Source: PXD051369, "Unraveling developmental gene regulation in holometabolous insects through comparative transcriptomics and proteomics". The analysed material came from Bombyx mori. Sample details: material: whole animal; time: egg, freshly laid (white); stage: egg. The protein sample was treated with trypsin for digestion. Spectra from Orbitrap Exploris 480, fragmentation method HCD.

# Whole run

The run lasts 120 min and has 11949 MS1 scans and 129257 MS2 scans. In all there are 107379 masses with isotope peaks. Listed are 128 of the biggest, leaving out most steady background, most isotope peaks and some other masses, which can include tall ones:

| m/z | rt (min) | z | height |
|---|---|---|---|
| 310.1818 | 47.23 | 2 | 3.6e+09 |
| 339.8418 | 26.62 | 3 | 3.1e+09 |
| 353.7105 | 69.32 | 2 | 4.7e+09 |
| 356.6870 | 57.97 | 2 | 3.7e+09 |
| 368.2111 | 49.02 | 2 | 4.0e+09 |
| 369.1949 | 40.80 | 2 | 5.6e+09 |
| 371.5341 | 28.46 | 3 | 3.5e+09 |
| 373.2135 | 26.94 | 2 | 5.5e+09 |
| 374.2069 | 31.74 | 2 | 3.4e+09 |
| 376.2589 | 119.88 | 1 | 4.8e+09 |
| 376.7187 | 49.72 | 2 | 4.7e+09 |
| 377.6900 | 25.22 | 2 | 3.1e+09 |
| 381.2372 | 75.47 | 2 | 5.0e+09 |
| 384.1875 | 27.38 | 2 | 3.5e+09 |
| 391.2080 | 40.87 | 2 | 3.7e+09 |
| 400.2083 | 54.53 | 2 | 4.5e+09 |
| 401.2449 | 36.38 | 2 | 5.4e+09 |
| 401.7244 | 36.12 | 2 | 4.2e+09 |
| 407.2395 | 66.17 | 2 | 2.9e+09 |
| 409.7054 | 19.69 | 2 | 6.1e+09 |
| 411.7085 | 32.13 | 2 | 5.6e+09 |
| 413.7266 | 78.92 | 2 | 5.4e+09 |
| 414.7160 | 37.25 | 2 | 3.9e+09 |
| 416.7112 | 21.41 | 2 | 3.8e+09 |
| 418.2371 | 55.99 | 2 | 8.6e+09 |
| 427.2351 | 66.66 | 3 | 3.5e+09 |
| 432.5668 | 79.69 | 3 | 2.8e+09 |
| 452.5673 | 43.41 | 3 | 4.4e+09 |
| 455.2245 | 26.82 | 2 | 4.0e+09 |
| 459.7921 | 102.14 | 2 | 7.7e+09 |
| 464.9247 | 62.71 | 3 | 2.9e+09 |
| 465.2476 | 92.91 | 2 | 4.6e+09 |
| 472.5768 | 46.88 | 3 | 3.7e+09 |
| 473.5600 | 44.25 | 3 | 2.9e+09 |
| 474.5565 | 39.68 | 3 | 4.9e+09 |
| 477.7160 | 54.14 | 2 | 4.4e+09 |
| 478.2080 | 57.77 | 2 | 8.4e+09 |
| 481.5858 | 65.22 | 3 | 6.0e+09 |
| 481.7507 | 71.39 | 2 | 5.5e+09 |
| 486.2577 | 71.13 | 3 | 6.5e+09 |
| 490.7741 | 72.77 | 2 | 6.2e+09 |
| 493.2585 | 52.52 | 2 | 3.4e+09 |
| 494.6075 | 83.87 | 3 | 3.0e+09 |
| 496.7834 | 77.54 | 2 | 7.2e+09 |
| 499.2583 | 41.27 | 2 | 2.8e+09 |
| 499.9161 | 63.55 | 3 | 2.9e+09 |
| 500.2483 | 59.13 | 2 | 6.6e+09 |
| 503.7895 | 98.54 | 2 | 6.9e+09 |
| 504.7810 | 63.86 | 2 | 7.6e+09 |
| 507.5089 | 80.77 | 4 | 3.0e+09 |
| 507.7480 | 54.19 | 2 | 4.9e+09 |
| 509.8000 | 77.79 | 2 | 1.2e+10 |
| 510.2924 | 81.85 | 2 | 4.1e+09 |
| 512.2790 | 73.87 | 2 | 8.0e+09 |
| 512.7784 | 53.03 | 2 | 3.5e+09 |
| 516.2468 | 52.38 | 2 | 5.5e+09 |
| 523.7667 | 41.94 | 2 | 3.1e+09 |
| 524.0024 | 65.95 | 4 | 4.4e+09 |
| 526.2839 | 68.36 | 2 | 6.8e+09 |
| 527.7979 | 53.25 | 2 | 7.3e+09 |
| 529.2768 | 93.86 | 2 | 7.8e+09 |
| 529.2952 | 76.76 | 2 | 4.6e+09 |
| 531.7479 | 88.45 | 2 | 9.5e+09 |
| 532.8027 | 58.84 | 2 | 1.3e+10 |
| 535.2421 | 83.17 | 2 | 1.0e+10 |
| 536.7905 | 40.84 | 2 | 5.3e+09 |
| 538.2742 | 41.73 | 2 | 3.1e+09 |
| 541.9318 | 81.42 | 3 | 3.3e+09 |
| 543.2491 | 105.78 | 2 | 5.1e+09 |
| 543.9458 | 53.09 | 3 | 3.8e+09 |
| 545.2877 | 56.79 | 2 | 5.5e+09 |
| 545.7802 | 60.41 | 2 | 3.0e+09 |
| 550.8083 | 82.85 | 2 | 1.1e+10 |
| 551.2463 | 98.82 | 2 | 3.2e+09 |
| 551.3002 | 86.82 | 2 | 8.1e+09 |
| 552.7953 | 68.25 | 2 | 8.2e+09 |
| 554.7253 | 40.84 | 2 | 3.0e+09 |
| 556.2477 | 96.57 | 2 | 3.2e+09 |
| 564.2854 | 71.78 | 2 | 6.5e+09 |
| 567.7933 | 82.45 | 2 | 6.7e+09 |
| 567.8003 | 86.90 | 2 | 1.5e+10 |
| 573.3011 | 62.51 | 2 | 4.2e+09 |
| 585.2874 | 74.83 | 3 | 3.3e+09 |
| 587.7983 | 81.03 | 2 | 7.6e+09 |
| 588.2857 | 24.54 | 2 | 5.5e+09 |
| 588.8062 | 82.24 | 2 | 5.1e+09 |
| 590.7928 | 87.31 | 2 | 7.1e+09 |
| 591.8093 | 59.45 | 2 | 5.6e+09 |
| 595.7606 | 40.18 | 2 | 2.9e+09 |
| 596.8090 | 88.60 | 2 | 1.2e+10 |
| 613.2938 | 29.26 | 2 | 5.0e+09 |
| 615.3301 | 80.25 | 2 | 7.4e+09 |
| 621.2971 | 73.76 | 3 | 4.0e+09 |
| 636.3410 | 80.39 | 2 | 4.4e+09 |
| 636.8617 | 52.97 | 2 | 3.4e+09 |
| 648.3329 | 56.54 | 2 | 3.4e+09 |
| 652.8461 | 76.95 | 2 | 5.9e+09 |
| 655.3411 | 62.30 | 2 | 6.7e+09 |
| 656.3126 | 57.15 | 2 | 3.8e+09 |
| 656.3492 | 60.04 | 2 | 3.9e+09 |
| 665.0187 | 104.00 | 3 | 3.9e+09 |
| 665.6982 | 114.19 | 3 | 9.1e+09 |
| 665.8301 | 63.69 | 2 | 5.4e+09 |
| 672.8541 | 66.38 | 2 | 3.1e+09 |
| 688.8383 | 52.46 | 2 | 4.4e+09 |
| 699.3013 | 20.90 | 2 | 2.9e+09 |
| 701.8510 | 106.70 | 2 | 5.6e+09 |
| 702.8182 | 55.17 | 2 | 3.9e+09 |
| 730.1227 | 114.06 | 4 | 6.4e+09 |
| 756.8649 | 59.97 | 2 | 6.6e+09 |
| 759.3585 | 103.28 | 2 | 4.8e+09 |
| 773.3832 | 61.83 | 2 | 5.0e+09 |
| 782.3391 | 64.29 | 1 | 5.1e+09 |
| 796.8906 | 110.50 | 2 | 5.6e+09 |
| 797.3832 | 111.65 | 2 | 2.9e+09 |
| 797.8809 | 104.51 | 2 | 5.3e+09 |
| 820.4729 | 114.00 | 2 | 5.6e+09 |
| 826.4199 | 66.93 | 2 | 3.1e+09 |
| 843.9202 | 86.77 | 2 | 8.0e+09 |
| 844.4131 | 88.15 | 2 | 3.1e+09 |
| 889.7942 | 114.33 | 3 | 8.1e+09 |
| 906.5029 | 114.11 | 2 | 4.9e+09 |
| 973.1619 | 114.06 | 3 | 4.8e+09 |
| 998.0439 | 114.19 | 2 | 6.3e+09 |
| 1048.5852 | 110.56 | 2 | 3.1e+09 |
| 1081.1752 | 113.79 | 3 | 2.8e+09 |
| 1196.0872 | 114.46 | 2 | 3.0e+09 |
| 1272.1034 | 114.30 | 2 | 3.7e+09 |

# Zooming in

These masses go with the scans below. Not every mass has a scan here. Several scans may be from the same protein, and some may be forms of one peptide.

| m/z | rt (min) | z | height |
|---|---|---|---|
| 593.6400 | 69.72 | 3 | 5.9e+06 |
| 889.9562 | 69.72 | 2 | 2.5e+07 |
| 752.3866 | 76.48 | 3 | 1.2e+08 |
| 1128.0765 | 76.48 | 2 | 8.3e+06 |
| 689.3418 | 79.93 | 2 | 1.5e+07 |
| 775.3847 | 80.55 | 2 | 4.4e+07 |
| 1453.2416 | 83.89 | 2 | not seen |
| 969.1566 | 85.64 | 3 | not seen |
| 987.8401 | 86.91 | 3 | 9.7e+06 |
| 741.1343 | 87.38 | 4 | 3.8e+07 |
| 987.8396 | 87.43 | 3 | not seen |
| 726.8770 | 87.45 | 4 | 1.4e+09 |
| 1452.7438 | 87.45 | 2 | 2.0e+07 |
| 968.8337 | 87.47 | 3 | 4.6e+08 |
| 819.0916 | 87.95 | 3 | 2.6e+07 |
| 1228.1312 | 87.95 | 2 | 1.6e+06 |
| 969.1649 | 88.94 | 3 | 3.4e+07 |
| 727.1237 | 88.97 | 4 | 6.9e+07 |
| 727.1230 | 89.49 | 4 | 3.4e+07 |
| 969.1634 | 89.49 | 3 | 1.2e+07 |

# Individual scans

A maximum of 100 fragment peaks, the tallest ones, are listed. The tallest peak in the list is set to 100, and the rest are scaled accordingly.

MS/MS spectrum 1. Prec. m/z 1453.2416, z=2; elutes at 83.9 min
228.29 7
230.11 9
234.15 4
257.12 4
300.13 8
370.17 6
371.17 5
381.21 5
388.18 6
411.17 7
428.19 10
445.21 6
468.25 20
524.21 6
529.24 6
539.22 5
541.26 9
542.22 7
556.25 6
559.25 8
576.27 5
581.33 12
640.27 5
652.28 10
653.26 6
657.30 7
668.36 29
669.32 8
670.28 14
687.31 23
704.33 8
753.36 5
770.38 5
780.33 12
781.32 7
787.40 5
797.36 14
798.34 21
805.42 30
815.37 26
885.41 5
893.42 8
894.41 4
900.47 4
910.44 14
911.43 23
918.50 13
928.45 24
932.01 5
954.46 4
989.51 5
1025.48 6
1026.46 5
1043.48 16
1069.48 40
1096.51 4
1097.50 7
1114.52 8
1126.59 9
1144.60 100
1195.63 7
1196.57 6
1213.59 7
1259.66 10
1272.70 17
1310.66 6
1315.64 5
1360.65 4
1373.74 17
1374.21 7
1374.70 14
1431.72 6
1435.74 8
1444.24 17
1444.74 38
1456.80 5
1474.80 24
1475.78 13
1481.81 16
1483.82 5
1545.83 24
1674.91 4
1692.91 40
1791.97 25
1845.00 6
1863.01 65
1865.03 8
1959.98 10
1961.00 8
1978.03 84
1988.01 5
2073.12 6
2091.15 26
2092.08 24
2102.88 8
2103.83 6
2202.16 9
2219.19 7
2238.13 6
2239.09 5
Peptide candidates:
1) SATQGNQQIN[Deamidated]AVFATTKPEIHSLSFSK (99%)
Protein: Vitellogenin (VG, Q27309)
Fragment annotation: {"234.15": "y2", "381.21": "y3", "468.25": "y4", "581.33": "y5", "668.36": "y6", "805.42": "y7", "918.50": "y8", "1144.60": "y10", "1272.70": "y11", "1373.74": "y12", "1474.80": "y13", "1545.83": "y14", "1692.91": "y15", "1791.97": "y16", "1863.01": "y17", "932.01": "y17++", "1978.03": "y18", "989.51": "y18++", "2091.15": "y19", "2219.19": "y20", "1259.66": "y23++", "1374.21": "y25++", "388.18": "b4", "445.21": "b5", "559.25": "b6", "687.31": "b7", "815.37": "b8", "928.45": "b9", "1043.48": "b10", "1114.52": "b11", "1213.59": "b12", "1360.65": "b13", "1988.01": "b19", "2238.13": "b21", "787.40": "y7-H2O", "1126.59": "y10-H2O", "1456.80": "y13-H2O", "1674.91": "y15-H2O", "1845.00": "y17-H2O", "1961.00": "y18-NH3", "2073.12": "y19-H2O", "2202.16": "y20-NH3", "370.17": "b4-H2O", "542.22": "b6-NH3", "670.28": "b7-NH3", "797.36": "b8-H2O", "798.34": "b8-NH3", "910.44": "b9-H2O", "911.43": "b9-NH3", "1025.48": "b10-H2O", "1026.46": "b10-NH3", "1096.51": "b11-H2O", "1097.50": "b11-NH3", "1196.57": "b12-NH3", "1959.98": "a19", "1444.24": "parent-H2O++", "1444.74": "parent-NH3++", "230.11": "int(TQ)", "257.12": "int(QQ)", "300.13": "int(QGN)", "428.19": "int(QGNQ)"}

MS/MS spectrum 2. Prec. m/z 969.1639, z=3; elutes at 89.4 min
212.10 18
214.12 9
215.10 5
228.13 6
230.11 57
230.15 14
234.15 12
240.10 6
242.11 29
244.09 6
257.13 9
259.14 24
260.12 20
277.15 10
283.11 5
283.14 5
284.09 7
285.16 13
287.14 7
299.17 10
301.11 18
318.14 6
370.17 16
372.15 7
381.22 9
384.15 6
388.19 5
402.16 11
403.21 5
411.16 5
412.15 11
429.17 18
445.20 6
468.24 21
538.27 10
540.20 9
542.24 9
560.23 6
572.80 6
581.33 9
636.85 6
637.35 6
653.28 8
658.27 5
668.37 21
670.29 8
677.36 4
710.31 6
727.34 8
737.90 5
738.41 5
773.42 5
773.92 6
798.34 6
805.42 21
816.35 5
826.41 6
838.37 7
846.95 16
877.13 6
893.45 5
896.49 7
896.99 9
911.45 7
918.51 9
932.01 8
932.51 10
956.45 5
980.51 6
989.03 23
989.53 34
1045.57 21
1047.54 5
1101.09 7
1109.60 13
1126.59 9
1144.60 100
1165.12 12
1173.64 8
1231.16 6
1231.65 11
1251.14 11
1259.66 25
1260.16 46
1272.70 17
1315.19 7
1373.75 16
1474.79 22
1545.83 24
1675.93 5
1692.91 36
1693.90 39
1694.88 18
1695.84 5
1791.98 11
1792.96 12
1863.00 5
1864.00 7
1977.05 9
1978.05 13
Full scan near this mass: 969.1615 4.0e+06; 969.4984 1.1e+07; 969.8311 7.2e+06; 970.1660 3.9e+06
Same neutral mass as scan 1, in a different charge state, but 6 min later. A modification may sit on another residue here, which would move the fragments between the two sites. The peaks in common include that scan's y12, y13, y14, y15, y16, y17, y17++ and y23++.
Peptide candidates:
1) SATQGN[Deamidated]QQINAVFATTKPEIHSLSFSK (98%)
Protein: Vitellogenin (VG, Q27309)
Fragment annotation: {"234.15": "y2", "381.22": "y3", "468.24": "y4", "581.33": "y5", "668.37": "y6", "805.42": "y7", "918.51": "y8", "1047.54": "y9", "1144.60": "y10", "572.80": "y10++", "1272.70": "y11", "636.85": "y11++", "1373.75": "y12", "1474.79": "y13", "737.90": "y13++", "1545.83": "y14", "773.42": "y14++", "1692.91": "y15", "846.95": "y15++", "1791.98": "y16", "896.49": "y16++", "1863.00": "y17", "932.01": "y17++", "1977.05": "y18", "989.03": "y18++", "1045.57": "y19++", "1109.60": "y20++", "1173.64": "y21++", "1231.16": "y22++", "1259.66": "y23++", "260.12": "b3", "388.19": "b4", "445.20": "b5", "560.23": "b6", "816.35": "b8", "1126.59": "y10-H2O", "980.51": "y18-NH3++", "1101.09": "y20-NH3++", "1165.12": "y21-NH3++", "1251.14": "y23-NH3++", "1315.19": "y24-NH3++", "242.11": "b3-H2O", "370.17": "b4-H2O", "670.29": "b7-H2O", "798.34": "b8-H2O", "212.10": "int(TQ-H2O)", "228.13": "int(IN)", "230.11": "int(TQ)", "230.15": "int(TK)", "244.09": "int(N[Deamidated]Q)", "257.13": "int(QQ)", "285.16": "int(NAV)", "287.14": "int(TQG)", "299.17": "int(INA)", "301.11": "int(QGN[Deamidated])", "372.15": "int(N[Deamidated]QQ)", "402.16": "int(TQGN[Deamidated])", "429.17": "int(QGN[Deamidated]Q)", "677.36": "int(PEIHSL)", "738.41": "y13++ M+1", "896.99": "y16++ M+1", "932.51": "y17++ M+1", "989.53": "y18++ M+1", "1260.16": "y23++ M+1", "1864.00": "y17 M+1", "1978.05": "y18 M+1"}

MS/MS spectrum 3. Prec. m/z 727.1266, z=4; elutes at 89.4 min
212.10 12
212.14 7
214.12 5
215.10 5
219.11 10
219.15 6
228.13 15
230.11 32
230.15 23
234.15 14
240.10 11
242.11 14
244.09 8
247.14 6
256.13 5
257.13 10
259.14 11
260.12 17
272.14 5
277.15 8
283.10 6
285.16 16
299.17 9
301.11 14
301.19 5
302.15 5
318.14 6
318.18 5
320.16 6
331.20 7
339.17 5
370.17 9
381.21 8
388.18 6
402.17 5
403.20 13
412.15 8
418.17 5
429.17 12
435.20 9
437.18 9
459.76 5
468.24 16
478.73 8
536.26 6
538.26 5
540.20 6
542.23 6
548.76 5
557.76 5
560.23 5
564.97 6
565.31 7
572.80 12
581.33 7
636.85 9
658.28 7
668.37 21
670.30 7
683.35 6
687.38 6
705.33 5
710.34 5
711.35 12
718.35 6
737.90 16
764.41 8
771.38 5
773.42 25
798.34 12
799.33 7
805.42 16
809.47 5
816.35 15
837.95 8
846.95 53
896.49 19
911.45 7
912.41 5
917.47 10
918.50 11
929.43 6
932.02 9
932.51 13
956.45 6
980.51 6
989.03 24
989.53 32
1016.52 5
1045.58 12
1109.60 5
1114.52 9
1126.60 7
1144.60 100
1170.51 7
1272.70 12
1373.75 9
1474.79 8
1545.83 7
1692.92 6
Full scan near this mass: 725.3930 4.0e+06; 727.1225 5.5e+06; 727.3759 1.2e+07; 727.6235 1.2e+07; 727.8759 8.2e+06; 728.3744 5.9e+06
Same neutral mass as scan 2, in a different charge state and at about the same time. The peaks in common include that scan's y14++, y15, y15++, y16++, y17++, y18++, y19++ and y20++.
Peptide candidates:
1) SATQGN[Deamidated]QQINAVFATTKPEIHSLSFSK (95%)
Protein: Vitellogenin (VG, Q27309)
Fragment annotation: {"234.15": "y2", "381.21": "y3", "468.24": "y4", "581.33": "y5", "668.37": "y6", "805.42": "y7", "918.50": "y8", "459.76": "y8++", "1144.60": "y10", "572.80": "y10++", "1272.70": "y11", "636.85": "y11++", "1373.75": "y12", "687.38": "y12++", "1474.79": "y13", "737.90": "y13++", "1545.83": "y14", "773.42": "y14++", "1692.92": "y15", "846.95": "y15++", "564.97": "y15+++", "896.49": "y16++", "932.02": "y17++", "989.03": "y18++", "1045.58": "y19++", "1109.60": "y20++", "260.12": "b3", "388.18": "b4", "560.23": "b6", "816.35": "b8", "929.43": "b9", "1114.52": "b11", "1126.60": "y10-H2O", "764.41": "y14-H2O++", "837.95": "y15-H2O++", "980.51": "y18-NH3++", "242.11": "b3-H2O", "370.17": "b4-H2O", "798.34": "b8-H2O", "799.33": "b8-NH3", "912.41": "b9-NH3", "212.10": "int(TQ-H2O)", "212.14": "int(TK-H2O)", "219.11": "int(FA)", "219.15": "int(VF-CO)", "228.13": "int(IN)", "230.11": "int(TQ)", "230.15": "int(TK)", "244.09": "int(N[Deamidated]Q)", "247.14": "int(VF)", "257.13": "int(QQ)", "285.16": "int(NAV)", "299.17": "int(INA)", "301.11": "int(QGN[Deamidated])", "302.15": "int(FAT-H2O)", "318.18": "int(AVF)", "320.16": "int(FAT)", "331.20": "int(TTK)", "402.17": "int(TQGN[Deamidated])", "429.17": "int(QGN[Deamidated]Q)", "565.31": "y15+++ M+1", "989.53": "y18++ M+1"}

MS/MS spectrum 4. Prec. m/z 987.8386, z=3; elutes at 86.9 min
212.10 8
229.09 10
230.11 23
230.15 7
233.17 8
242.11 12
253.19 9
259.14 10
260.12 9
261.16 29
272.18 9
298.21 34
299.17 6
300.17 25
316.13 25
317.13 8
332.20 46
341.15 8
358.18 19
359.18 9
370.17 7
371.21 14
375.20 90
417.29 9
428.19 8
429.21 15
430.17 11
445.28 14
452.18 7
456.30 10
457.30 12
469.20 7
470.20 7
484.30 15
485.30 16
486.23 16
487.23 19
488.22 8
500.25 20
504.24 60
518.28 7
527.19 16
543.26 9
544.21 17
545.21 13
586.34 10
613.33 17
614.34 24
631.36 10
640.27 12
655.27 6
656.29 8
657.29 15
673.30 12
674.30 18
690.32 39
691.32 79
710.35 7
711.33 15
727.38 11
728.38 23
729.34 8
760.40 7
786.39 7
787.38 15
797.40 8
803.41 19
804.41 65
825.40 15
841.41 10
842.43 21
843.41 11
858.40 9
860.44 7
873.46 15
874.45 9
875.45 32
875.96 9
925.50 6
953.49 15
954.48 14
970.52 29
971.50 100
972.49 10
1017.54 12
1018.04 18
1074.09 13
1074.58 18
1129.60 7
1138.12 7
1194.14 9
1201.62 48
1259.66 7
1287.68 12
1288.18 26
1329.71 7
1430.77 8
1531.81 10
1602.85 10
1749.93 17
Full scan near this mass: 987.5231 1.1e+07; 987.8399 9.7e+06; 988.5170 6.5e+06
Peptide candidates:
1) SATQGNQQINAVFATTKPEIH[Carbamidomethyl]SLSFSK (30%)
Protein: Vitellogenin (VG, Q27309), if the peptide is right
Fragment annotation: {"1201.62": "y10", "1329.71": "y11", "1430.77": "y12", "1531.81": "y13", "1602.85": "y14", "1749.93": "y15", "875.45": "y15++", "1017.54": "y18++", "1074.09": "y19++", "1138.12": "y20++", "1287.68": "y23++", "260.12": "b3", "1129.60": "y20-NH3++", "242.11": "b3-H2O", "370.17": "b4-H2O", "1018.04": "y18++ M+1", "1288.18": "y23++ M+1"}

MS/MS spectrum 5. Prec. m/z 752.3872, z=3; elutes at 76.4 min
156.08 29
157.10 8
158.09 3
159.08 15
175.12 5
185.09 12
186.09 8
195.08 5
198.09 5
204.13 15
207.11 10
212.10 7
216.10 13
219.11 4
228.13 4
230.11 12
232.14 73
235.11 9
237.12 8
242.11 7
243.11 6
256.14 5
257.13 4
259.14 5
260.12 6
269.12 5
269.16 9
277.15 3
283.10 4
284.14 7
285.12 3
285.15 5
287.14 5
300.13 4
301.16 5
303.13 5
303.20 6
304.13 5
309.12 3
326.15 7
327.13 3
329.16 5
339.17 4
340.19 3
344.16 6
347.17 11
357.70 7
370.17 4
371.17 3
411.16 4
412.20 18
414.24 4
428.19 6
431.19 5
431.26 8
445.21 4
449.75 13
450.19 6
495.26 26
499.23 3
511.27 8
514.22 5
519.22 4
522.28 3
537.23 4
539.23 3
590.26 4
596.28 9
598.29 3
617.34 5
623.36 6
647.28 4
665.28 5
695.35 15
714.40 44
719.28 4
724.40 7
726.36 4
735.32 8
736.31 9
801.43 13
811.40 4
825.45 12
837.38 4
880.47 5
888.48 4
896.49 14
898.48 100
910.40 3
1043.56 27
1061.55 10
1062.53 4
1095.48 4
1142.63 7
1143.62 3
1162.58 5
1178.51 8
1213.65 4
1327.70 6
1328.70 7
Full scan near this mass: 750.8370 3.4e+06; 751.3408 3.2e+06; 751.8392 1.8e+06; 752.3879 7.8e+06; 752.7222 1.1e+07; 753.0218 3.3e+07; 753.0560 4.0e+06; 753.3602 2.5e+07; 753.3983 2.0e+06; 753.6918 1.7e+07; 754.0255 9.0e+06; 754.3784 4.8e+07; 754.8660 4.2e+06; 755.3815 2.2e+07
Peptide candidates:
1) SATQGNQQINAVFATTKPEIH (99%)
Protein: Vitellogenin (VG, Q27309)
Fragment annotation: {"156.08": "y1", "269.16": "y2", "495.26": "y4", "623.36": "y5", "724.40": "y6", "825.45": "y7", "896.49": "y8", "1043.56": "y9", "522.28": "y9++", "1142.63": "y10", "1213.65": "y11", "1327.70": "y12", "159.08": "b2", "260.12": "b3", "445.21": "b5", "242.11": "b3-H2O", "370.17": "b4-H2O", "269.12": "int(TQG-H2O)", "285.15": "int(NAV)", "287.14": "int(TQG)", "300.13": "int(QGN)", "340.19": "int(PEI)", "371.17": "int(NQQ)", "428.19": "int(QGNQ)", "1328.70": "y12 M+1"}

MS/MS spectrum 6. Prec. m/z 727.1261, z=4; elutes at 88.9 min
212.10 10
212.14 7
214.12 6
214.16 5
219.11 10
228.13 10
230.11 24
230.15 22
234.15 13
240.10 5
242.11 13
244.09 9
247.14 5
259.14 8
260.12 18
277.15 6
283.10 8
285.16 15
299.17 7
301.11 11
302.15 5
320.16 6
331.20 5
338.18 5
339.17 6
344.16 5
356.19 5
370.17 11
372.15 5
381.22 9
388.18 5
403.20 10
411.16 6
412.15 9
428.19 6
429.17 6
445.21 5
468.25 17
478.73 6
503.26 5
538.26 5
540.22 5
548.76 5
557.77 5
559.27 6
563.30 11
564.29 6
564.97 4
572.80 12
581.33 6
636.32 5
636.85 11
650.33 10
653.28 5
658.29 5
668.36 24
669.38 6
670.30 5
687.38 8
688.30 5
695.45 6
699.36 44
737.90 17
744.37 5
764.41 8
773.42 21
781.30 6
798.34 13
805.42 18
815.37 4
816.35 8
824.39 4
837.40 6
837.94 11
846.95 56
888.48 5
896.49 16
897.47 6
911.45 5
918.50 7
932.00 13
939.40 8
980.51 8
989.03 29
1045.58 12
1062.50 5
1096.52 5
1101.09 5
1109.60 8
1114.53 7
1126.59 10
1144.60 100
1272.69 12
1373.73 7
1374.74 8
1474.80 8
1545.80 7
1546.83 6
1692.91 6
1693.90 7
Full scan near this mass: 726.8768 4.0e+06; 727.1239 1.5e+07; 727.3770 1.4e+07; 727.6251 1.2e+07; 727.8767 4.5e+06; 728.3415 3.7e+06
Peptide candidates:
1) SATQGNQQINAVFATTKPEIHSLSFSK selected as M+1 (40%)
2) SATQGN[Deamidated]QQINAVFATTKPEIHSLSFSK (35%)
3) SATQGNQ[Deamidated]QINAVFATTKPEIHSLSFSK (10%)
Protein: Vitellogenin (VG, Q27309)
Fragment annotation (first sequence): {"234.15": "y2", "381.22": "y3", "468.25": "y4", "581.33": "y5", "668.36": "y6", "805.42": "y7", "918.50": "y8", "1144.60": "y10", "572.80": "y10++", "1272.69": "y11", "636.85": "y11++", "1373.73": "y12", "687.38": "y12++", "1474.80": "y13", "737.90": "y13++", "1545.80": "y14", "773.42": "y14++", "1692.91": "y15", "846.95": "y15++", "564.97": "y15+++", "896.49": "y16++", "932.00": "y17++", "989.03": "y18++", "1045.58": "y19++", "1109.60": "y20++", "260.12": "b3", "388.18": "b4", "445.21": "b5", "815.37": "b8", "1126.59": "y10-H2O", "564.29": "y10-NH3++", "764.41": "y14-H2O++", "837.94": "y15-H2O++", "980.51": "y18-NH3++", "1101.09": "y20-NH3++", "242.11": "b3-H2O", "370.17": "b4-H2O", "798.34": "b8-NH3", "1096.52": "b11-NH3", "212.10": "int(TQ-H2O)", "212.14": "int(TK-H2O)", "219.11": "int(FA)", "228.13": "int(IN)", "230.11": "int(TQ)", "230.15": "int(TK)", "247.14": "int(VF)", "285.16": "int(NAV)", "299.17": "int(INA)", "302.15": "int(FAT-H2O)", "320.16": "int(FAT)", "331.20": "int(TTK)", "338.18": "int(IHS)", "356.19": "int(QIN)", "428.19": "int(QGNQ)", "1374.74": "y12 M+1", "1693.90": "y15 M+1"}

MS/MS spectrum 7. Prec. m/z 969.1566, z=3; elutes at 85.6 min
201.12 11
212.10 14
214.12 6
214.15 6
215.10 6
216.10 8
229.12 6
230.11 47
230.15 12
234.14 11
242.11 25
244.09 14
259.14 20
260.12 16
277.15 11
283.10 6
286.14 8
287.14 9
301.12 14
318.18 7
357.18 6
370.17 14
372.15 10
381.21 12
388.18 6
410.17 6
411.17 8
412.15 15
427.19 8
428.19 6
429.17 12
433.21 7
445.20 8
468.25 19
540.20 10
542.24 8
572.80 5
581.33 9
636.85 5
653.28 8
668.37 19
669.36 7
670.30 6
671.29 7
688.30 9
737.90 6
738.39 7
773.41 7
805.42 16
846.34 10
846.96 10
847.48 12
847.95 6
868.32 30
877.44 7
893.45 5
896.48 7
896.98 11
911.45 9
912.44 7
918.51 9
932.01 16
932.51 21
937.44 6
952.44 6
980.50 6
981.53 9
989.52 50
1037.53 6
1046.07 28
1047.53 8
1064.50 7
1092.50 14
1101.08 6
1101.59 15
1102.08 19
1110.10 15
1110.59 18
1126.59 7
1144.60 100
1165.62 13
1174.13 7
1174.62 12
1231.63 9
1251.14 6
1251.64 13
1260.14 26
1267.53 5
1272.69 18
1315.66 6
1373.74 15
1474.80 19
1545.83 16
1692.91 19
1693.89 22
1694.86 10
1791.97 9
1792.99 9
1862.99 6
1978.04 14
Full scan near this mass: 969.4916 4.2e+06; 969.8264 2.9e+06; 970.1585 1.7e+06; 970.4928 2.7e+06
The same neutral mass as scan 1, in a different charge state, but 2 min later. Shared peaks include scan 1's y13, y14, y15, y16, y17, y17++, y18 and y18++.
Peptide candidates:
1) SATQGNQQIN[Deamidated]AVFATTKPEIHSLSFSK (90%)
Protein: Vitellogenin (VG, Q27309)
Fragment annotation: {"234.14": "y2", "381.21": "y3", "468.25": "y4", "581.33": "y5", "668.37": "y6", "805.42": "y7", "918.51": "y8", "1047.53": "y9", "1144.60": "y10", "572.80": "y10++", "1272.69": "y11", "636.85": "y11++", "1373.74": "y12", "1474.80": "y13", "737.90": "y13++", "1545.83": "y14", "773.41": "y14++", "1692.91": "y15", "846.96": "y15++", "1791.97": "y16", "896.48": "y16++", "1862.99": "y17", "932.01": "y17++", "1978.04": "y18", "989.52": "y18++", "1046.07": "y19++", "1110.10": "y20++", "1174.13": "y21++", "260.12": "b3", "388.18": "b4", "445.20": "b5", "1126.59": "y10-H2O", "980.50": "y18-H2O++", "1037.53": "y19-NH3++", "1101.08": "y20-H2O++", "1101.59": "y20-NH3++", "1165.62": "y21-NH3++", "1251.14": "y23-NH3++", "242.11": "b3-H2O", "370.17": "b4-H2O", "427.19": "b5-H2O", "428.19": "b5-NH3", "201.12": "int(SL)", "212.10": "int(TQ-H2O)", "229.12": "int(IN[Deamidated])", "230.11": "int(TQ)", "230.15": "int(TK)", "286.14": "int(N[Deamidated]AV)", "287.14": "int(TQG)", "318.18": "int(AVF)", "357.18": "int(QIN[Deamidated])", "433.21": "int(N[Deamidated]AVF)", "738.39": "y13++ M+1", "896.98": "y16++ M+1", "932.51": "y17++ M+1", "1251.64": "y23-NH3++ M+1"}

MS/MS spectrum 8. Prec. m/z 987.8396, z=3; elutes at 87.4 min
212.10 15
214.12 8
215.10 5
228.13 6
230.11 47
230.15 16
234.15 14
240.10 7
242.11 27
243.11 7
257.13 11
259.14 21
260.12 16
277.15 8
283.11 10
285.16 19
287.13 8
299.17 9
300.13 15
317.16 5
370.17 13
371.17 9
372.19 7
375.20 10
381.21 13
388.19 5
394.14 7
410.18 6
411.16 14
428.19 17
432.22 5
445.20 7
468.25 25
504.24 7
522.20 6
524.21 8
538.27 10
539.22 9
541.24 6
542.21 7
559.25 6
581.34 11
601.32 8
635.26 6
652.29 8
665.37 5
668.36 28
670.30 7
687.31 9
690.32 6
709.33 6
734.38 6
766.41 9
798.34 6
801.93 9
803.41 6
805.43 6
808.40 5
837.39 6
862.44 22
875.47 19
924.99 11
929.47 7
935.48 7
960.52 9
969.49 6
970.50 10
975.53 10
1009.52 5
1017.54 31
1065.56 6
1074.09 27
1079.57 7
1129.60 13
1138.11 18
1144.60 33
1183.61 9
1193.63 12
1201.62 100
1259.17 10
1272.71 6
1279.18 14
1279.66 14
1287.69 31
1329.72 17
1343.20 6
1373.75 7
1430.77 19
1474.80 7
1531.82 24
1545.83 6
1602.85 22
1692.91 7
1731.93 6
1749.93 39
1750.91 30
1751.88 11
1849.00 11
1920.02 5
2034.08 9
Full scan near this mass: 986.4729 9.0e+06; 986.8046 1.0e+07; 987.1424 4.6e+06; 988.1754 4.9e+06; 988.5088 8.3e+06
Against scan 3, the neutral mass is about 56.02 Da heavier. The peaks in common include that scan's b3, b4, y2, y3, y4, y5 and y6.
Peptide candidates:
1) SATQGNQQINAVFATTKPEIH[Carbamidomethyl]SLSFSK (75%)
Protein: Vitellogenin (VG, Q27309), if the peptide is right
Fragment annotation: {"234.15": "y2", "381.21": "y3", "468.25": "y4", "581.34": "y5", "668.36": "y6", "862.44": "y7", "975.53": "y8", "1201.62": "y10", "601.32": "y10++", "1329.72": "y11", "665.37": "y11++", "1430.77": "y12", "1531.82": "y13", "766.41": "y13++", "1602.85": "y14", "801.93": "y14++", "1749.93": "y15", "875.47": "y15++", "1849.00": "y16", "924.99": "y16++", "1920.02": "y17", "960.52": "y17++", "2034.08": "y18", "1017.54": "y18++", "1074.09": "y19++", "1138.11": "y20++", "1259.17": "y22++", "1287.69": "y23++", "260.12": "b3", "388.19": "b4", "445.20": "b5", "559.25": "b6", "687.31": "b7", "929.47": "b18++", "1183.61": "y10-H2O", "1731.93": "y15-H2O", "1065.56": "y19-NH3++", "1129.60": "y20-NH3++", "1193.63": "y21-NH3++", "1279.18": "y23-NH3++", "1343.20": "y24-NH3++", "242.11": "b3-H2O", "370.17": "b4-H2O", "428.19": "b5-NH3", "541.24": "b6-H2O", "542.21": "b6-NH3", "798.34": "b8-NH3", "212.10": "int(TQ-H2O)", "228.13": "int(IN)", "230.11": "int(TQ)", "230.15": "int(TK)", "243.11": "int(NQ)", "257.13": "int(QQ)", "285.16": "int(NAV)", "287.13": "int(TQG)", "299.17": "int(INA)", "300.13": "int(QGN)", "371.17": "int(NQQ)", "734.38": "int(PEIH[Carbamidomethyl]SL)"}

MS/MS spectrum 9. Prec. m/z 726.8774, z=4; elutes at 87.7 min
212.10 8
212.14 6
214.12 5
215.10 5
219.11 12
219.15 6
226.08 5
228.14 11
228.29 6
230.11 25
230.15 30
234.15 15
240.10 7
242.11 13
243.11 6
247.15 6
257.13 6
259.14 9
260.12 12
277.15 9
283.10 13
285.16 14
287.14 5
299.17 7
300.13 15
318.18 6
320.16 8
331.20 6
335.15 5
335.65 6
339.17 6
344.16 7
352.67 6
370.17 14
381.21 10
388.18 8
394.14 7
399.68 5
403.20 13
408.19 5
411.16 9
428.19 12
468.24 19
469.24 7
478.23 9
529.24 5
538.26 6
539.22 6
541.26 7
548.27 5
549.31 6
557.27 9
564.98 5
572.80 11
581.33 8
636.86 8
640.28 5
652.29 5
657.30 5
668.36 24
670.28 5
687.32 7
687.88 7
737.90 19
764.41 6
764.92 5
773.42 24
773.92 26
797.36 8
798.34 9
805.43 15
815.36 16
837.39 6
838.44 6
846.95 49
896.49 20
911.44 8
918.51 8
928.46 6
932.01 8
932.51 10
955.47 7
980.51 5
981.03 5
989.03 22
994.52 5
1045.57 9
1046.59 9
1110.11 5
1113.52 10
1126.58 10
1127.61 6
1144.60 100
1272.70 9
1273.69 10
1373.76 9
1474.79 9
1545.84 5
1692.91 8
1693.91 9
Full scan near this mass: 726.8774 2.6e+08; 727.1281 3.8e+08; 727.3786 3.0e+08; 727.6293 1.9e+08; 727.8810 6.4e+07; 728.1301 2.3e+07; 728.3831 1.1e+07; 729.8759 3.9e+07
Relative to scan 7, the neutral mass is about 0.97 Da lighter. Recurring here: that scan's y13, y13++, y14, y14++, y15, y15++, y16++ and y17++. Shifted by that mass, divided by the ion's charge: that scan's y18++ to 989.03, y19++ to 1045.57.
Peptide candidates:
1) SATQGNQQINAVFATTKPEIHSLSFSK (99%)
Protein: Vitellogenin (VG, Q27309)
Fragment annotation: {"234.15": "y2", "381.21": "y3", "468.24": "y4", "581.33": "y5", "668.36": "y6", "805.43": "y7", "918.51": "y8", "1144.60": "y10", "572.80": "y10++", "1272.70": "y11", "636.86": "y11++", "1373.76": "y12", "1474.79": "y13", "737.90": "y13++", "1545.84": "y14", "773.42": "y14++", "1692.91": "y15", "846.95": "y15++", "564.98": "y15+++", "896.49": "y16++", "932.01": "y17++", "989.03": "y18++", "1045.57": "y19++", "260.12": "b3", "388.18": "b4", "815.36": "b8", "928.46": "b9", "1113.52": "b11", "1126.58": "y10-H2O", "764.41": "y14-H2O++", "764.92": "y14-NH3++", "838.44": "y15-NH3++", "980.51": "y18-NH3++", "242.11": "b3-H2O", "370.17": "b4-H2O", "670.28": "b7-NH3", "797.36": "b8-H2O", "798.34": "b8-NH3", "212.10": "int(TQ-H2O)", "212.14": "int(TK-H2O)", "219.11": "int(FA)", "219.15": "int(VF-CO)", "228.14": "int(IN)", "230.11": "int(TQ)", "230.15": "int(TK)", "243.11": "int(NQ)", "247.15": "int(VF)", "257.13": "int(QQ)", "285.16": "int(NAV)", "287.14": "int(TQG)", "299.17": "int(INA)", "300.13": "int(QGN)", "318.18": "int(AVF)", "320.16": "int(FAT)", "331.20": "int(TTK)", "773.92": "y14++ M+1", "932.51": "y17++ M+1", "1693.91": "y15 M+1"}

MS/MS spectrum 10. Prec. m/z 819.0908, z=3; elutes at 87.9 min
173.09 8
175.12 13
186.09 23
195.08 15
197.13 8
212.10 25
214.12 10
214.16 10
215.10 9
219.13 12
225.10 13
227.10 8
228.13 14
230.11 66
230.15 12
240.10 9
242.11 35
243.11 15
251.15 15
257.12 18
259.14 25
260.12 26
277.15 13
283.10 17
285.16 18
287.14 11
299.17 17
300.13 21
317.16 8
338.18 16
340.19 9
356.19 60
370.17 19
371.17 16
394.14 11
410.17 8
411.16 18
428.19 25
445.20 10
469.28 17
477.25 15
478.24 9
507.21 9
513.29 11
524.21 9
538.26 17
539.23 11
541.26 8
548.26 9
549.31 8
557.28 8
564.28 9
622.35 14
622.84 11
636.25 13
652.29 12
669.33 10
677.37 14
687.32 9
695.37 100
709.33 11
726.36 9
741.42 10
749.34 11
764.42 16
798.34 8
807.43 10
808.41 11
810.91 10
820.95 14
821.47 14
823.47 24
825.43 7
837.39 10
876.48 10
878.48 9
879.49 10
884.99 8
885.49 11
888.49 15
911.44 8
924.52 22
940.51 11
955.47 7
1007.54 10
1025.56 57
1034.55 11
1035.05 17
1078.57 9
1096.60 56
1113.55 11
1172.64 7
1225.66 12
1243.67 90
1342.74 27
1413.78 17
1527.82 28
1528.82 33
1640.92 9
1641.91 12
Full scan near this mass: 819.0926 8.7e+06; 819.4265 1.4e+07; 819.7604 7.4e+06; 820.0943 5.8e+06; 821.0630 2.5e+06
Relative to scan 5, this peptide measures about 200.11 Da heavier. The peaks in common include that scan's b3 and b5. Shifted by that mass: scan 5's y1 to 356.19 (y3 here), y2 to 469.28 (y4 here), y4 to 695.37 (y6 here), y5 to 823.47 (y7 here), y6 to 924.52 (y8 here).
Peptide candidates:
1) SATQGNQQINAVFATTKPEIHSL (99%)
Protein: Vitellogenin (VG, Q27309)
Fragment annotation: {"219.13": "y2", "356.19": "y3", "469.28": "y4", "695.37": "y6", "823.47": "y7", "924.52": "y8", "1025.56": "y9", "513.29": "y9++", "1096.60": "y10", "1243.67": "y11", "622.35": "y11++", "1342.74": "y12", "1413.78": "y13", "1527.82": "y14", "764.42": "y14++", "1640.92": "y15", "820.95": "y15++", "884.99": "y16++", "1034.55": "y19++", "260.12": "b3", "445.20": "b5", "687.32": "b7", "1113.55": "b11", "338.18": "y3-H2O", "677.37": "y6-H2O", "1007.54": "y9-H2O", "1078.57": "y10-H2O", "1225.66": "y11-H2O", "876.48": "y16-NH3++", "940.51": "y17-NH3++", "242.11": "b3-H2O", "370.17": "b4-H2O", "428.19": "b5-NH3", "798.34": "b8-NH3", "173.09": "int(AT)", "186.09": "int(QG)", "212.10": "int(TQ-H2O)", "225.10": "int(HS)", "227.10": "int(PE)", "228.13": "int(IN)", "230.11": "int(TQ)", "230.15": "int(TK)", "243.11": "int(NQ)", "251.15": "int(IH)", "257.12": "int(QQ)", "285.16": "int(NAV)", "287.14": "int(TQG)", "299.17": "int(INA)", "300.13": "int(QGN)", "340.19": "int(PEI)", "371.17": "int(NQQ)", "477.25": "int(PEIH)", "564.28": "int(PEIHS)", "885.49": "y16++ M+1", "1035.05": "y19++ M+1", "1528.82": "y14 M+1"}

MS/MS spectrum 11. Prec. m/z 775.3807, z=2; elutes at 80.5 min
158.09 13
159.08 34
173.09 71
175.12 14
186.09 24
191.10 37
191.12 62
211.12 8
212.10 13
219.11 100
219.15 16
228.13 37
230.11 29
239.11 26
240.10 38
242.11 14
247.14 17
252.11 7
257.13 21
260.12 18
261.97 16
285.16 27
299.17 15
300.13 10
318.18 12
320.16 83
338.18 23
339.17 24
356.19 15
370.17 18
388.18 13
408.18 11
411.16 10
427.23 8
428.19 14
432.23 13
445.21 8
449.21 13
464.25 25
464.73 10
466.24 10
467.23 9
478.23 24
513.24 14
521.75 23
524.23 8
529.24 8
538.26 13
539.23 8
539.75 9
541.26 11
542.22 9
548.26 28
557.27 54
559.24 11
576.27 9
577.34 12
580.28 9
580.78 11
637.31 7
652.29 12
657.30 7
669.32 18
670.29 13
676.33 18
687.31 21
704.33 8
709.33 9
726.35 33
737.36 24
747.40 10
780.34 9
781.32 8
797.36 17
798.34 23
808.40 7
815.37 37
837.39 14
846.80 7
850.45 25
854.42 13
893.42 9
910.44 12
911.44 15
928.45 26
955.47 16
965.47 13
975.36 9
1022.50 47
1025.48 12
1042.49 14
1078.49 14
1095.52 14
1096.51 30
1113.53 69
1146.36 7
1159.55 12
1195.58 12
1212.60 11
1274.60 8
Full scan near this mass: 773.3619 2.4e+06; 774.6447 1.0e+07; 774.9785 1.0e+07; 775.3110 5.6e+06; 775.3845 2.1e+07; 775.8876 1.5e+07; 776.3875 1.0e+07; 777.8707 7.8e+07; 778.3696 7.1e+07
Against scan 5, the neutral mass is about 705.39 Da lighter. Recurring here: that scan's b2, b3 and b5.
Peptide candidates:
1) SATQGNQQINAVFAT (99%)
Protein: Vitellogenin (VG, Q27309)
Fragment annotation: {"191.10": "y2", "338.18": "y3", "159.08": "b2", "260.12": "b3", "388.18": "b4", "445.21": "b5", "559.24": "b6", "687.31": "b7", "815.37": "b8", "928.45": "b9", "1042.49": "b10", "1113.53": "b11", "1212.60": "b12", "173.09": "y2-H2O", "320.16": "y3-H2O", "242.11": "b3-H2O", "370.17": "b4-H2O", "542.22": "b6-NH3", "670.29": "b7-NH3", "797.36": "b8-H2O", "798.34": "b8-NH3", "910.44": "b9-H2O", "911.44": "b9-NH3", "1025.48": "b10-NH3", "1095.52": "b11-H2O", "1096.51": "b11-NH3", "1195.58": "b12-NH3", "285.16": "int(NAV)", "299.17": "int(INA)", "300.13": "int(QGN)", "318.18": "int(AVF)", "356.19": "int(QIN)", "427.23": "int(QINA)", "428.19": "int(QGNQ)", "432.23": "int(NAVF)"}

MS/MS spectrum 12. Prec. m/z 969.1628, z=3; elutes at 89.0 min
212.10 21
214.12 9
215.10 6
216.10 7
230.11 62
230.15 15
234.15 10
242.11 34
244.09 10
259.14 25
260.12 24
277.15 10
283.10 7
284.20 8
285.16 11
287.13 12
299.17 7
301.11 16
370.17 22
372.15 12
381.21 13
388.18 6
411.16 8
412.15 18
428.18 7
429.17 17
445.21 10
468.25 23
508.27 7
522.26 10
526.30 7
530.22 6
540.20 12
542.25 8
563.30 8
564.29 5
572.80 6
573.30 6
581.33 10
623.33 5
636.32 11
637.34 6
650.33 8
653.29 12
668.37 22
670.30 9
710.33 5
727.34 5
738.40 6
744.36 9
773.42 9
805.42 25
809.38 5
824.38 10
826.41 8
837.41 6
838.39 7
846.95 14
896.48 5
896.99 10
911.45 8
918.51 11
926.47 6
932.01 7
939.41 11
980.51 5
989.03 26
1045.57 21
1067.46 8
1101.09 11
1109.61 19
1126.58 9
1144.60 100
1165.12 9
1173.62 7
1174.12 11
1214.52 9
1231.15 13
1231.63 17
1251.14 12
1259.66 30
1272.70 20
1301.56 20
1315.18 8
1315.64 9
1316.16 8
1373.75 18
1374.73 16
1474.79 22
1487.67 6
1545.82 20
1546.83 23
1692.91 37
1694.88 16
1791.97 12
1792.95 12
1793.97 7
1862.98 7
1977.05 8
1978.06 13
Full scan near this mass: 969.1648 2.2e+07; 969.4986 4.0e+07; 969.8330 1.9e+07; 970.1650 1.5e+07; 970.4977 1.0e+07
Peptide candidates:
1) SATQGN[Deamidated]QQINAVFATTKPEIHSLSFSK (45%)
2) SATQGNQ[Deamidated]QINAVFATTKPEIHSLSFSK (40%)
3) SATQGNQQ[Deamidated]INAVFATTKPEIHSLSFSK (10%)
Protein: Vitellogenin (VG, Q27309)
Fragment annotation (first sequence): {"234.15": "y2", "381.21": "y3", "468.25": "y4", "581.33": "y5", "668.37": "y6", "805.42": "y7", "918.51": "y8", "1144.60": "y10", "572.80": "y10++", "1272.70": "y11", "1373.75": "y12", "1474.79": "y13", "1545.82": "y14", "773.42": "y14++", "1692.91": "y15", "846.95": "y15++", "1791.97": "y16", "896.48": "y16++", "1862.98": "y17", "932.01": "y17++", "1977.05": "y18", "989.03": "y18++", "1045.57": "y19++", "1109.61": "y20++", "1173.62": "y21++", "1231.15": "y22++", "1259.66": "y23++", "260.12": "b3", "388.18": "b4", "445.21": "b5", "564.29": "y10-NH3++", "980.51": "y18-NH3++", "1101.09": "y20-NH3++", "1165.12": "y21-NH3++", "1251.14": "y23-NH3++", "1315.18": "y24-NH3++", "242.11": "b3-H2O", "370.17": "b4-H2O", "428.18": "b5-NH3", "212.10": "int(TQ-H2O)", "216.10": "int(N[Deamidated]Q-CO)", "230.11": "int(TQ)", "230.15": "int(TK)", "244.09": "int(N[Deamidated]Q)", "285.16": "int(NAV)", "287.13": "int(TQG)", "299.17": "int(INA)", "301.11": "int(QGN[Deamidated])", "372.15": "int(N[Deamidated]QQ)", "429.17": "int(QGN[Deamidated]Q)", "573.30": "y10++ M+1", "896.99": "y16++ M+1", "1174.12": "y21++ M+1", "1546.83": "y14 M+1", "1978.06": "y18 M+1"}

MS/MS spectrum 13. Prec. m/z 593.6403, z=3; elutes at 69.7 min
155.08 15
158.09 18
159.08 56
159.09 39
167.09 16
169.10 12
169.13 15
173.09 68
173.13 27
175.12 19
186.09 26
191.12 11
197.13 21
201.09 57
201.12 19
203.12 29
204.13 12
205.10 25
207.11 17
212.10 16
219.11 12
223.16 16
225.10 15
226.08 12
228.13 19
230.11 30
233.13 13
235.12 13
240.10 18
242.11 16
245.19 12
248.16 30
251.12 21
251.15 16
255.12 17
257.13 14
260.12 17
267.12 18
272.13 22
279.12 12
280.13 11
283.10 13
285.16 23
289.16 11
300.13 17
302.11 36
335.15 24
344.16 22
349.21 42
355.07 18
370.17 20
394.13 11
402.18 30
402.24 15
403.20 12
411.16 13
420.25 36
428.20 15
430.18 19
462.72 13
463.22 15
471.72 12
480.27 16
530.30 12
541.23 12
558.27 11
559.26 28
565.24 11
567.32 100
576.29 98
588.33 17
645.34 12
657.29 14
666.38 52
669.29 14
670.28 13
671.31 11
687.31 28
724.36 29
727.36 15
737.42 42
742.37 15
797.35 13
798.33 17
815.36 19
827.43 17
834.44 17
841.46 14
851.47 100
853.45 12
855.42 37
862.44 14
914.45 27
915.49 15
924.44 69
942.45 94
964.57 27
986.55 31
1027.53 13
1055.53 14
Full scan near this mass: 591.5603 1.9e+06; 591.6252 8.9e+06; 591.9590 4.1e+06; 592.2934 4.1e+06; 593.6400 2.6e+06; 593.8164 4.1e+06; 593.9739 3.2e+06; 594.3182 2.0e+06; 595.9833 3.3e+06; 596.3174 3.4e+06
Relative to scan 11, this peptide measures about 229.15 Da heavier. Recurring here: scan 11's b2, b3 and b7. Moved by the same mass: that scan's y2 to 420.25 (y4 here), y3 to 567.32 (y5 here).
Peptide candidates:
1) SATQGNQQINAVFATTK (99%)
Protein: Vitellogenin (VG, Q27309)
Fragment annotation: {"248.16": "y2", "349.21": "y3", "420.25": "y4", "567.32": "y5", "666.38": "y6", "737.42": "y7", "851.47": "y8", "159.08": "b2", "260.12": "b3", "687.31": "b7", "834.44": "y8-NH3", "242.11": "b3-H2O", "370.17": "b4-H2O", "541.23": "b6-H2O", "670.28": "b7-NH3", "797.35": "b8-H2O", "798.33": "b8-NH3", "285.16": "int(NAV)", "300.13": "int(QGN)"}

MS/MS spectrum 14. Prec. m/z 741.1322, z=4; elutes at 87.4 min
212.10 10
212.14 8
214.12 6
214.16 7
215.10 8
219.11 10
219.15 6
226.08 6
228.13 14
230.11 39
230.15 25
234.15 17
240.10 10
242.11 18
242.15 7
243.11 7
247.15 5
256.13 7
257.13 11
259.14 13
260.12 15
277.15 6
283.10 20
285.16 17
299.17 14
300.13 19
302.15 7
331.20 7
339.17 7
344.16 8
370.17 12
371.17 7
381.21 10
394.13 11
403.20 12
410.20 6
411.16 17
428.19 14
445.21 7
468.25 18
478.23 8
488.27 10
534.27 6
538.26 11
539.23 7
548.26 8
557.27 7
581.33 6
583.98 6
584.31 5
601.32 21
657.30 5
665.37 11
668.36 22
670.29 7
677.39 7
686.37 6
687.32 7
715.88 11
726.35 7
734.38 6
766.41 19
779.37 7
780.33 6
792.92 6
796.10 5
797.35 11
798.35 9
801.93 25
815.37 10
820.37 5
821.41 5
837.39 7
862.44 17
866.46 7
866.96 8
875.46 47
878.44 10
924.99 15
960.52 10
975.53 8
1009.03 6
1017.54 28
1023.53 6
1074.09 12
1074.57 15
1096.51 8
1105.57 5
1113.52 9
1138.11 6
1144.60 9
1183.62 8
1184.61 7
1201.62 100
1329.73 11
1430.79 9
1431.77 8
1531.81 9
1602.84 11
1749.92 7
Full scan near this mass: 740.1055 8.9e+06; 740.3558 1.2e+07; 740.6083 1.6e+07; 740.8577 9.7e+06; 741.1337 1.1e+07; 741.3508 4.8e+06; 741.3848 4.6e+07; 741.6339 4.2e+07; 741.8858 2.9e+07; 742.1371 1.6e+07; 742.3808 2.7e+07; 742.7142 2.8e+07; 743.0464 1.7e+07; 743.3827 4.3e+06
Compared with scan 9, this peptide measures about 57.02 Da heavier. The peaks in common include that scan's b3, b8, b11, y2, y3, y4, y5 and y6. Shifted by that mass, divided by the ion's charge: scan 9's b4 to 445.21 (b5 here), y7 to 862.44, y8 to 975.53, y10 to 1201.62, y10++ to 601.32.
Peptide candidates:
1) SATQGNQQINAVFATTKPEIH[Carbamidomethyl]SLSFSK (90%)
Protein: Vitellogenin (VG, Q27309)
Fragment annotation: {"234.15": "y2", "381.21": "y3", "468.25": "y4", "581.33": "y5", "668.36": "y6", "862.44": "y7", "975.53": "y8", "488.27": "y8++", "1201.62": "y10", "601.32": "y10++", "1329.73": "y11", "665.37": "y11++", "1430.79": "y12", "715.88": "y12++", "1531.81": "y13", "766.41": "y13++", "1602.84": "y14", "801.93": "y14++", "1749.92": "y15", "875.46": "y15++", "583.98": "y15+++", "924.99": "y16++", "960.52": "y17++", "1017.54": "y18++", "1074.09": "y19++", "1138.11": "y20++", "260.12": "b3", "445.21": "b5", "815.37": "b8", "1113.52": "b11", "1183.62": "y10-H2O", "1184.61": "y10-NH3", "792.92": "y14-H2O++", "866.46": "y15-H2O++", "866.96": "y15-NH3++", "1009.03": "y18-NH3++", "242.11": "b3-H2O", "370.17": "b4-H2O", "670.29": "b7-NH3", "797.35": "b8-H2O", "798.35": "b8-NH3", "1096.51": "b11-NH3", "212.10": "int(TQ-H2O)", "212.14": "int(TK-H2O)", "214.16": "int(QI-CO)", "219.11": "int(FA)", "219.15": "int(VF-CO)", "228.13": "int(IN)", "230.11": "int(TQ)", "230.15": "int(TK)", "242.15": "int(QI)", "243.11": "int(NQ)", "247.15": "int(VF)", "257.13": "int(QQ)", "285.16": "int(NAV)", "299.17": "int(INA)", "300.13": "int(QGN)", "331.20": "int(TTK)", "371.17": "int(NQQ)", "428.19": "int(QGNQ)", "534.27": "int(PEIH[Carbamidomethyl])"}

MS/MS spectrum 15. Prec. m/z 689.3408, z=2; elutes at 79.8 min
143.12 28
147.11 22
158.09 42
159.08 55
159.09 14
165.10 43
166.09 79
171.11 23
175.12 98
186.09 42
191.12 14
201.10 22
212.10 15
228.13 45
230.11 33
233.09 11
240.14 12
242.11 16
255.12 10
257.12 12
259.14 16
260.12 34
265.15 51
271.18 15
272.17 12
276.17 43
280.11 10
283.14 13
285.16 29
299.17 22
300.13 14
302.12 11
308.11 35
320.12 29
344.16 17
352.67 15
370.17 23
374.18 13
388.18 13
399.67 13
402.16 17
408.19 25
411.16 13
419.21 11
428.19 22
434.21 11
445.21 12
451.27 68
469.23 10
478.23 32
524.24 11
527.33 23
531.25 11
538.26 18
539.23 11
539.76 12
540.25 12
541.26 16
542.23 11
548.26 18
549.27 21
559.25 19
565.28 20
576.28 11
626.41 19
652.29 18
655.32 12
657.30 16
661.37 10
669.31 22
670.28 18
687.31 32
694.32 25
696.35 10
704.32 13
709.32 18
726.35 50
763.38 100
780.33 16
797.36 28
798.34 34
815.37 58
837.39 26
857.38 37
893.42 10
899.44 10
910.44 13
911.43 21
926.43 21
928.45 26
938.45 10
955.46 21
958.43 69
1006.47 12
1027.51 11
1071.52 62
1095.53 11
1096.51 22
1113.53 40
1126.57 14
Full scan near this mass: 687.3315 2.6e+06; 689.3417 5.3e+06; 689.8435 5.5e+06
Compared with scan 11, the neutral mass is about 172.08 Da lighter. The peaks in common include that scan's b3, b4, b5, b6, b7, b8, b9 and b11.
Peptide candidates:
1) SATQGNQQINAVF (99%)
Protein: Vitellogenin (VG, Q27309)
Fragment annotation: {"166.09": "y1", "265.15": "y2", "159.08": "b2", "260.12": "b3", "388.18": "b4", "445.21": "b5", "559.25": "b6", "687.31": "b7", "815.37": "b8", "928.45": "b9", "1113.53": "b11", "242.11": "b3-H2O", "370.17": "b4-H2O", "670.28": "b7-NH3", "797.36": "b8-H2O", "798.34": "b8-NH3", "910.44": "b9-H2O", "911.43": "b9-NH3", "1095.53": "b11-H2O", "1096.51": "b11-NH3", "531.25": "a6", "285.16": "int(NAV)", "299.17": "int(INA)", "300.13": "int(QGN)", "428.19": "int(QGNQ)"}

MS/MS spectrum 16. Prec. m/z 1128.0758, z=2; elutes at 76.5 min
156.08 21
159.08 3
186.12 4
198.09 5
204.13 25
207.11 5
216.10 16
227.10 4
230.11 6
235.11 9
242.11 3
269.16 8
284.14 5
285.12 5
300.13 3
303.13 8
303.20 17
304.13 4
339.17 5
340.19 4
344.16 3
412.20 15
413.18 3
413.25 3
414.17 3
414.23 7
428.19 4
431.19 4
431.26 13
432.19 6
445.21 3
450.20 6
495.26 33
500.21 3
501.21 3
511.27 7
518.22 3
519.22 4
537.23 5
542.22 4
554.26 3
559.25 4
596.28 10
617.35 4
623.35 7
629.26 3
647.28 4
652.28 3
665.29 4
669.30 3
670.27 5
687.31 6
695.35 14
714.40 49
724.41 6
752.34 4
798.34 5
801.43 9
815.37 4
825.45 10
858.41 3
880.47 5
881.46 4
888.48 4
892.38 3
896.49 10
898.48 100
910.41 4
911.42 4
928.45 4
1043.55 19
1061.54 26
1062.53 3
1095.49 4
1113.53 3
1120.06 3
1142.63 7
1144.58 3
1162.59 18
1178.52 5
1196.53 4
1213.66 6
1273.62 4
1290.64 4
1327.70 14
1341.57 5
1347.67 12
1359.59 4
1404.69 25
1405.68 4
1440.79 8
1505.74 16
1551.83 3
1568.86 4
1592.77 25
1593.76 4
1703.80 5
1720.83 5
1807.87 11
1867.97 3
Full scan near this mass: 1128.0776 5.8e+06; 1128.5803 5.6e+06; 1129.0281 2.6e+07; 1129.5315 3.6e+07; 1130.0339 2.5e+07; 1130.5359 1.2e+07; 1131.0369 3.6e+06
Same neutral mass as scan 5, at another charge and at about the same time. Recurring here: scan 5's y5, y6, y7, y8, y9, y10, y11 and y12.
Peptide candidates:
1) SATQGNQQINAVFATTKPEIH (99%)
Protein: Vitellogenin (VG, Q27309)
Fragment annotation: {"156.08": "y1", "269.16": "y2", "495.26": "y4", "623.35": "y5", "724.41": "y6", "825.45": "y7", "896.49": "y8", "1043.55": "y9", "1142.63": "y10", "1213.66": "y11", "1327.70": "y12", "1440.79": "y13", "1568.86": "y14", "1867.97": "y17", "159.08": "b2", "445.21": "b5", "559.25": "b6", "687.31": "b7", "815.37": "b8", "928.45": "b9", "1113.53": "b11", "1551.83": "y14-NH3", "242.11": "b3-H2O", "542.22": "b6-NH3", "669.30": "b7-H2O", "798.34": "b8-NH3", "911.42": "b9-NH3", "300.13": "int(QGN)", "340.19": "int(PEI)", "428.19": "int(QGNQ)"}

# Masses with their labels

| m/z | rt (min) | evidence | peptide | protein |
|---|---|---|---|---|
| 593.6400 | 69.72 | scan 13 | SATQGNQQINAVFATTK | VG |
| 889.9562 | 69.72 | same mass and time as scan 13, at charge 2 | SATQGNQQINAVFATTK | VG |
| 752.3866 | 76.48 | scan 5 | SATQGNQQINAVFATTKPEIH | VG |
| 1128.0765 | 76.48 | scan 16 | SATQGNQQINAVFATTKPEIH | VG |
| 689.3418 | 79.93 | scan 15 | SATQGNQQINAVF | VG |
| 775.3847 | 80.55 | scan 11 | SATQGNQQINAVFAT | VG |
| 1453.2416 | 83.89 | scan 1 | SATQGNQQIN[Deamidated]AVFATTKPEIHSLSFSK | VG |
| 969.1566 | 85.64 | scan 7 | SATQGNQQIN[Deamidated]AVFATTKPEIHSLSFSK | VG |
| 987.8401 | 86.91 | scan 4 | SATQGNQQINAVFATTKPEIH[Carbamidomethyl]SLSFSK (only a guess) | VG, if the peptide is right |
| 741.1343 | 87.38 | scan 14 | SATQGNQQINAVFATTKPEIH[Carbamidomethyl]SLSFSK | VG |
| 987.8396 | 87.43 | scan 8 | SATQGNQQINAVFATTKPEIH[Carbamidomethyl]SLSFSK (uncertain) | VG, if the peptide is right |
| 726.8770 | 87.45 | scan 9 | SATQGNQQINAVFATTKPEIHSLSFSK | VG |
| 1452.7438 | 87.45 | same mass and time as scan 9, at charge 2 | SATQGNQQINAVFATTKPEIHSLSFSK | VG |
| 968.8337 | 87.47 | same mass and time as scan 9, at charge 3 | SATQGNQQINAVFATTKPEIHSLSFSK | VG |
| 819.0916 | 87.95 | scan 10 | SATQGNQQINAVFATTKPEIHSL | VG |
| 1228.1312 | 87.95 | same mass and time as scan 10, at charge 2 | SATQGNQQINAVFATTKPEIHSL | VG |
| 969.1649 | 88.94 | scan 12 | SATQGN[Deamidated]QQINAVFATTKPEIHSLSFSK (site uncertain) | VG |
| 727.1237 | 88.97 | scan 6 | SATQGNQQINAVFATTKPEIHSLSFSK selected as M+1 (modification uncertain) | VG |
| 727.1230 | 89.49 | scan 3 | SATQGN[Deamidated]QQINAVFATTKPEIHSLSFSK | VG |
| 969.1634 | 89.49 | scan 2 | SATQGN[Deamidated]QQINAVFATTKPEIHSLSFSK | VG |

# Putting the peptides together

- Scans 1, 2, 3, 5, 6, 7, 9, 10, 11, 12, 13, 14, 15 and 16: 6 peptides of Vitellogenin (VG, Q27309). These scans cover residues 1242-1268 of its 1782 residues. Scans 4 and 8 may belong here too.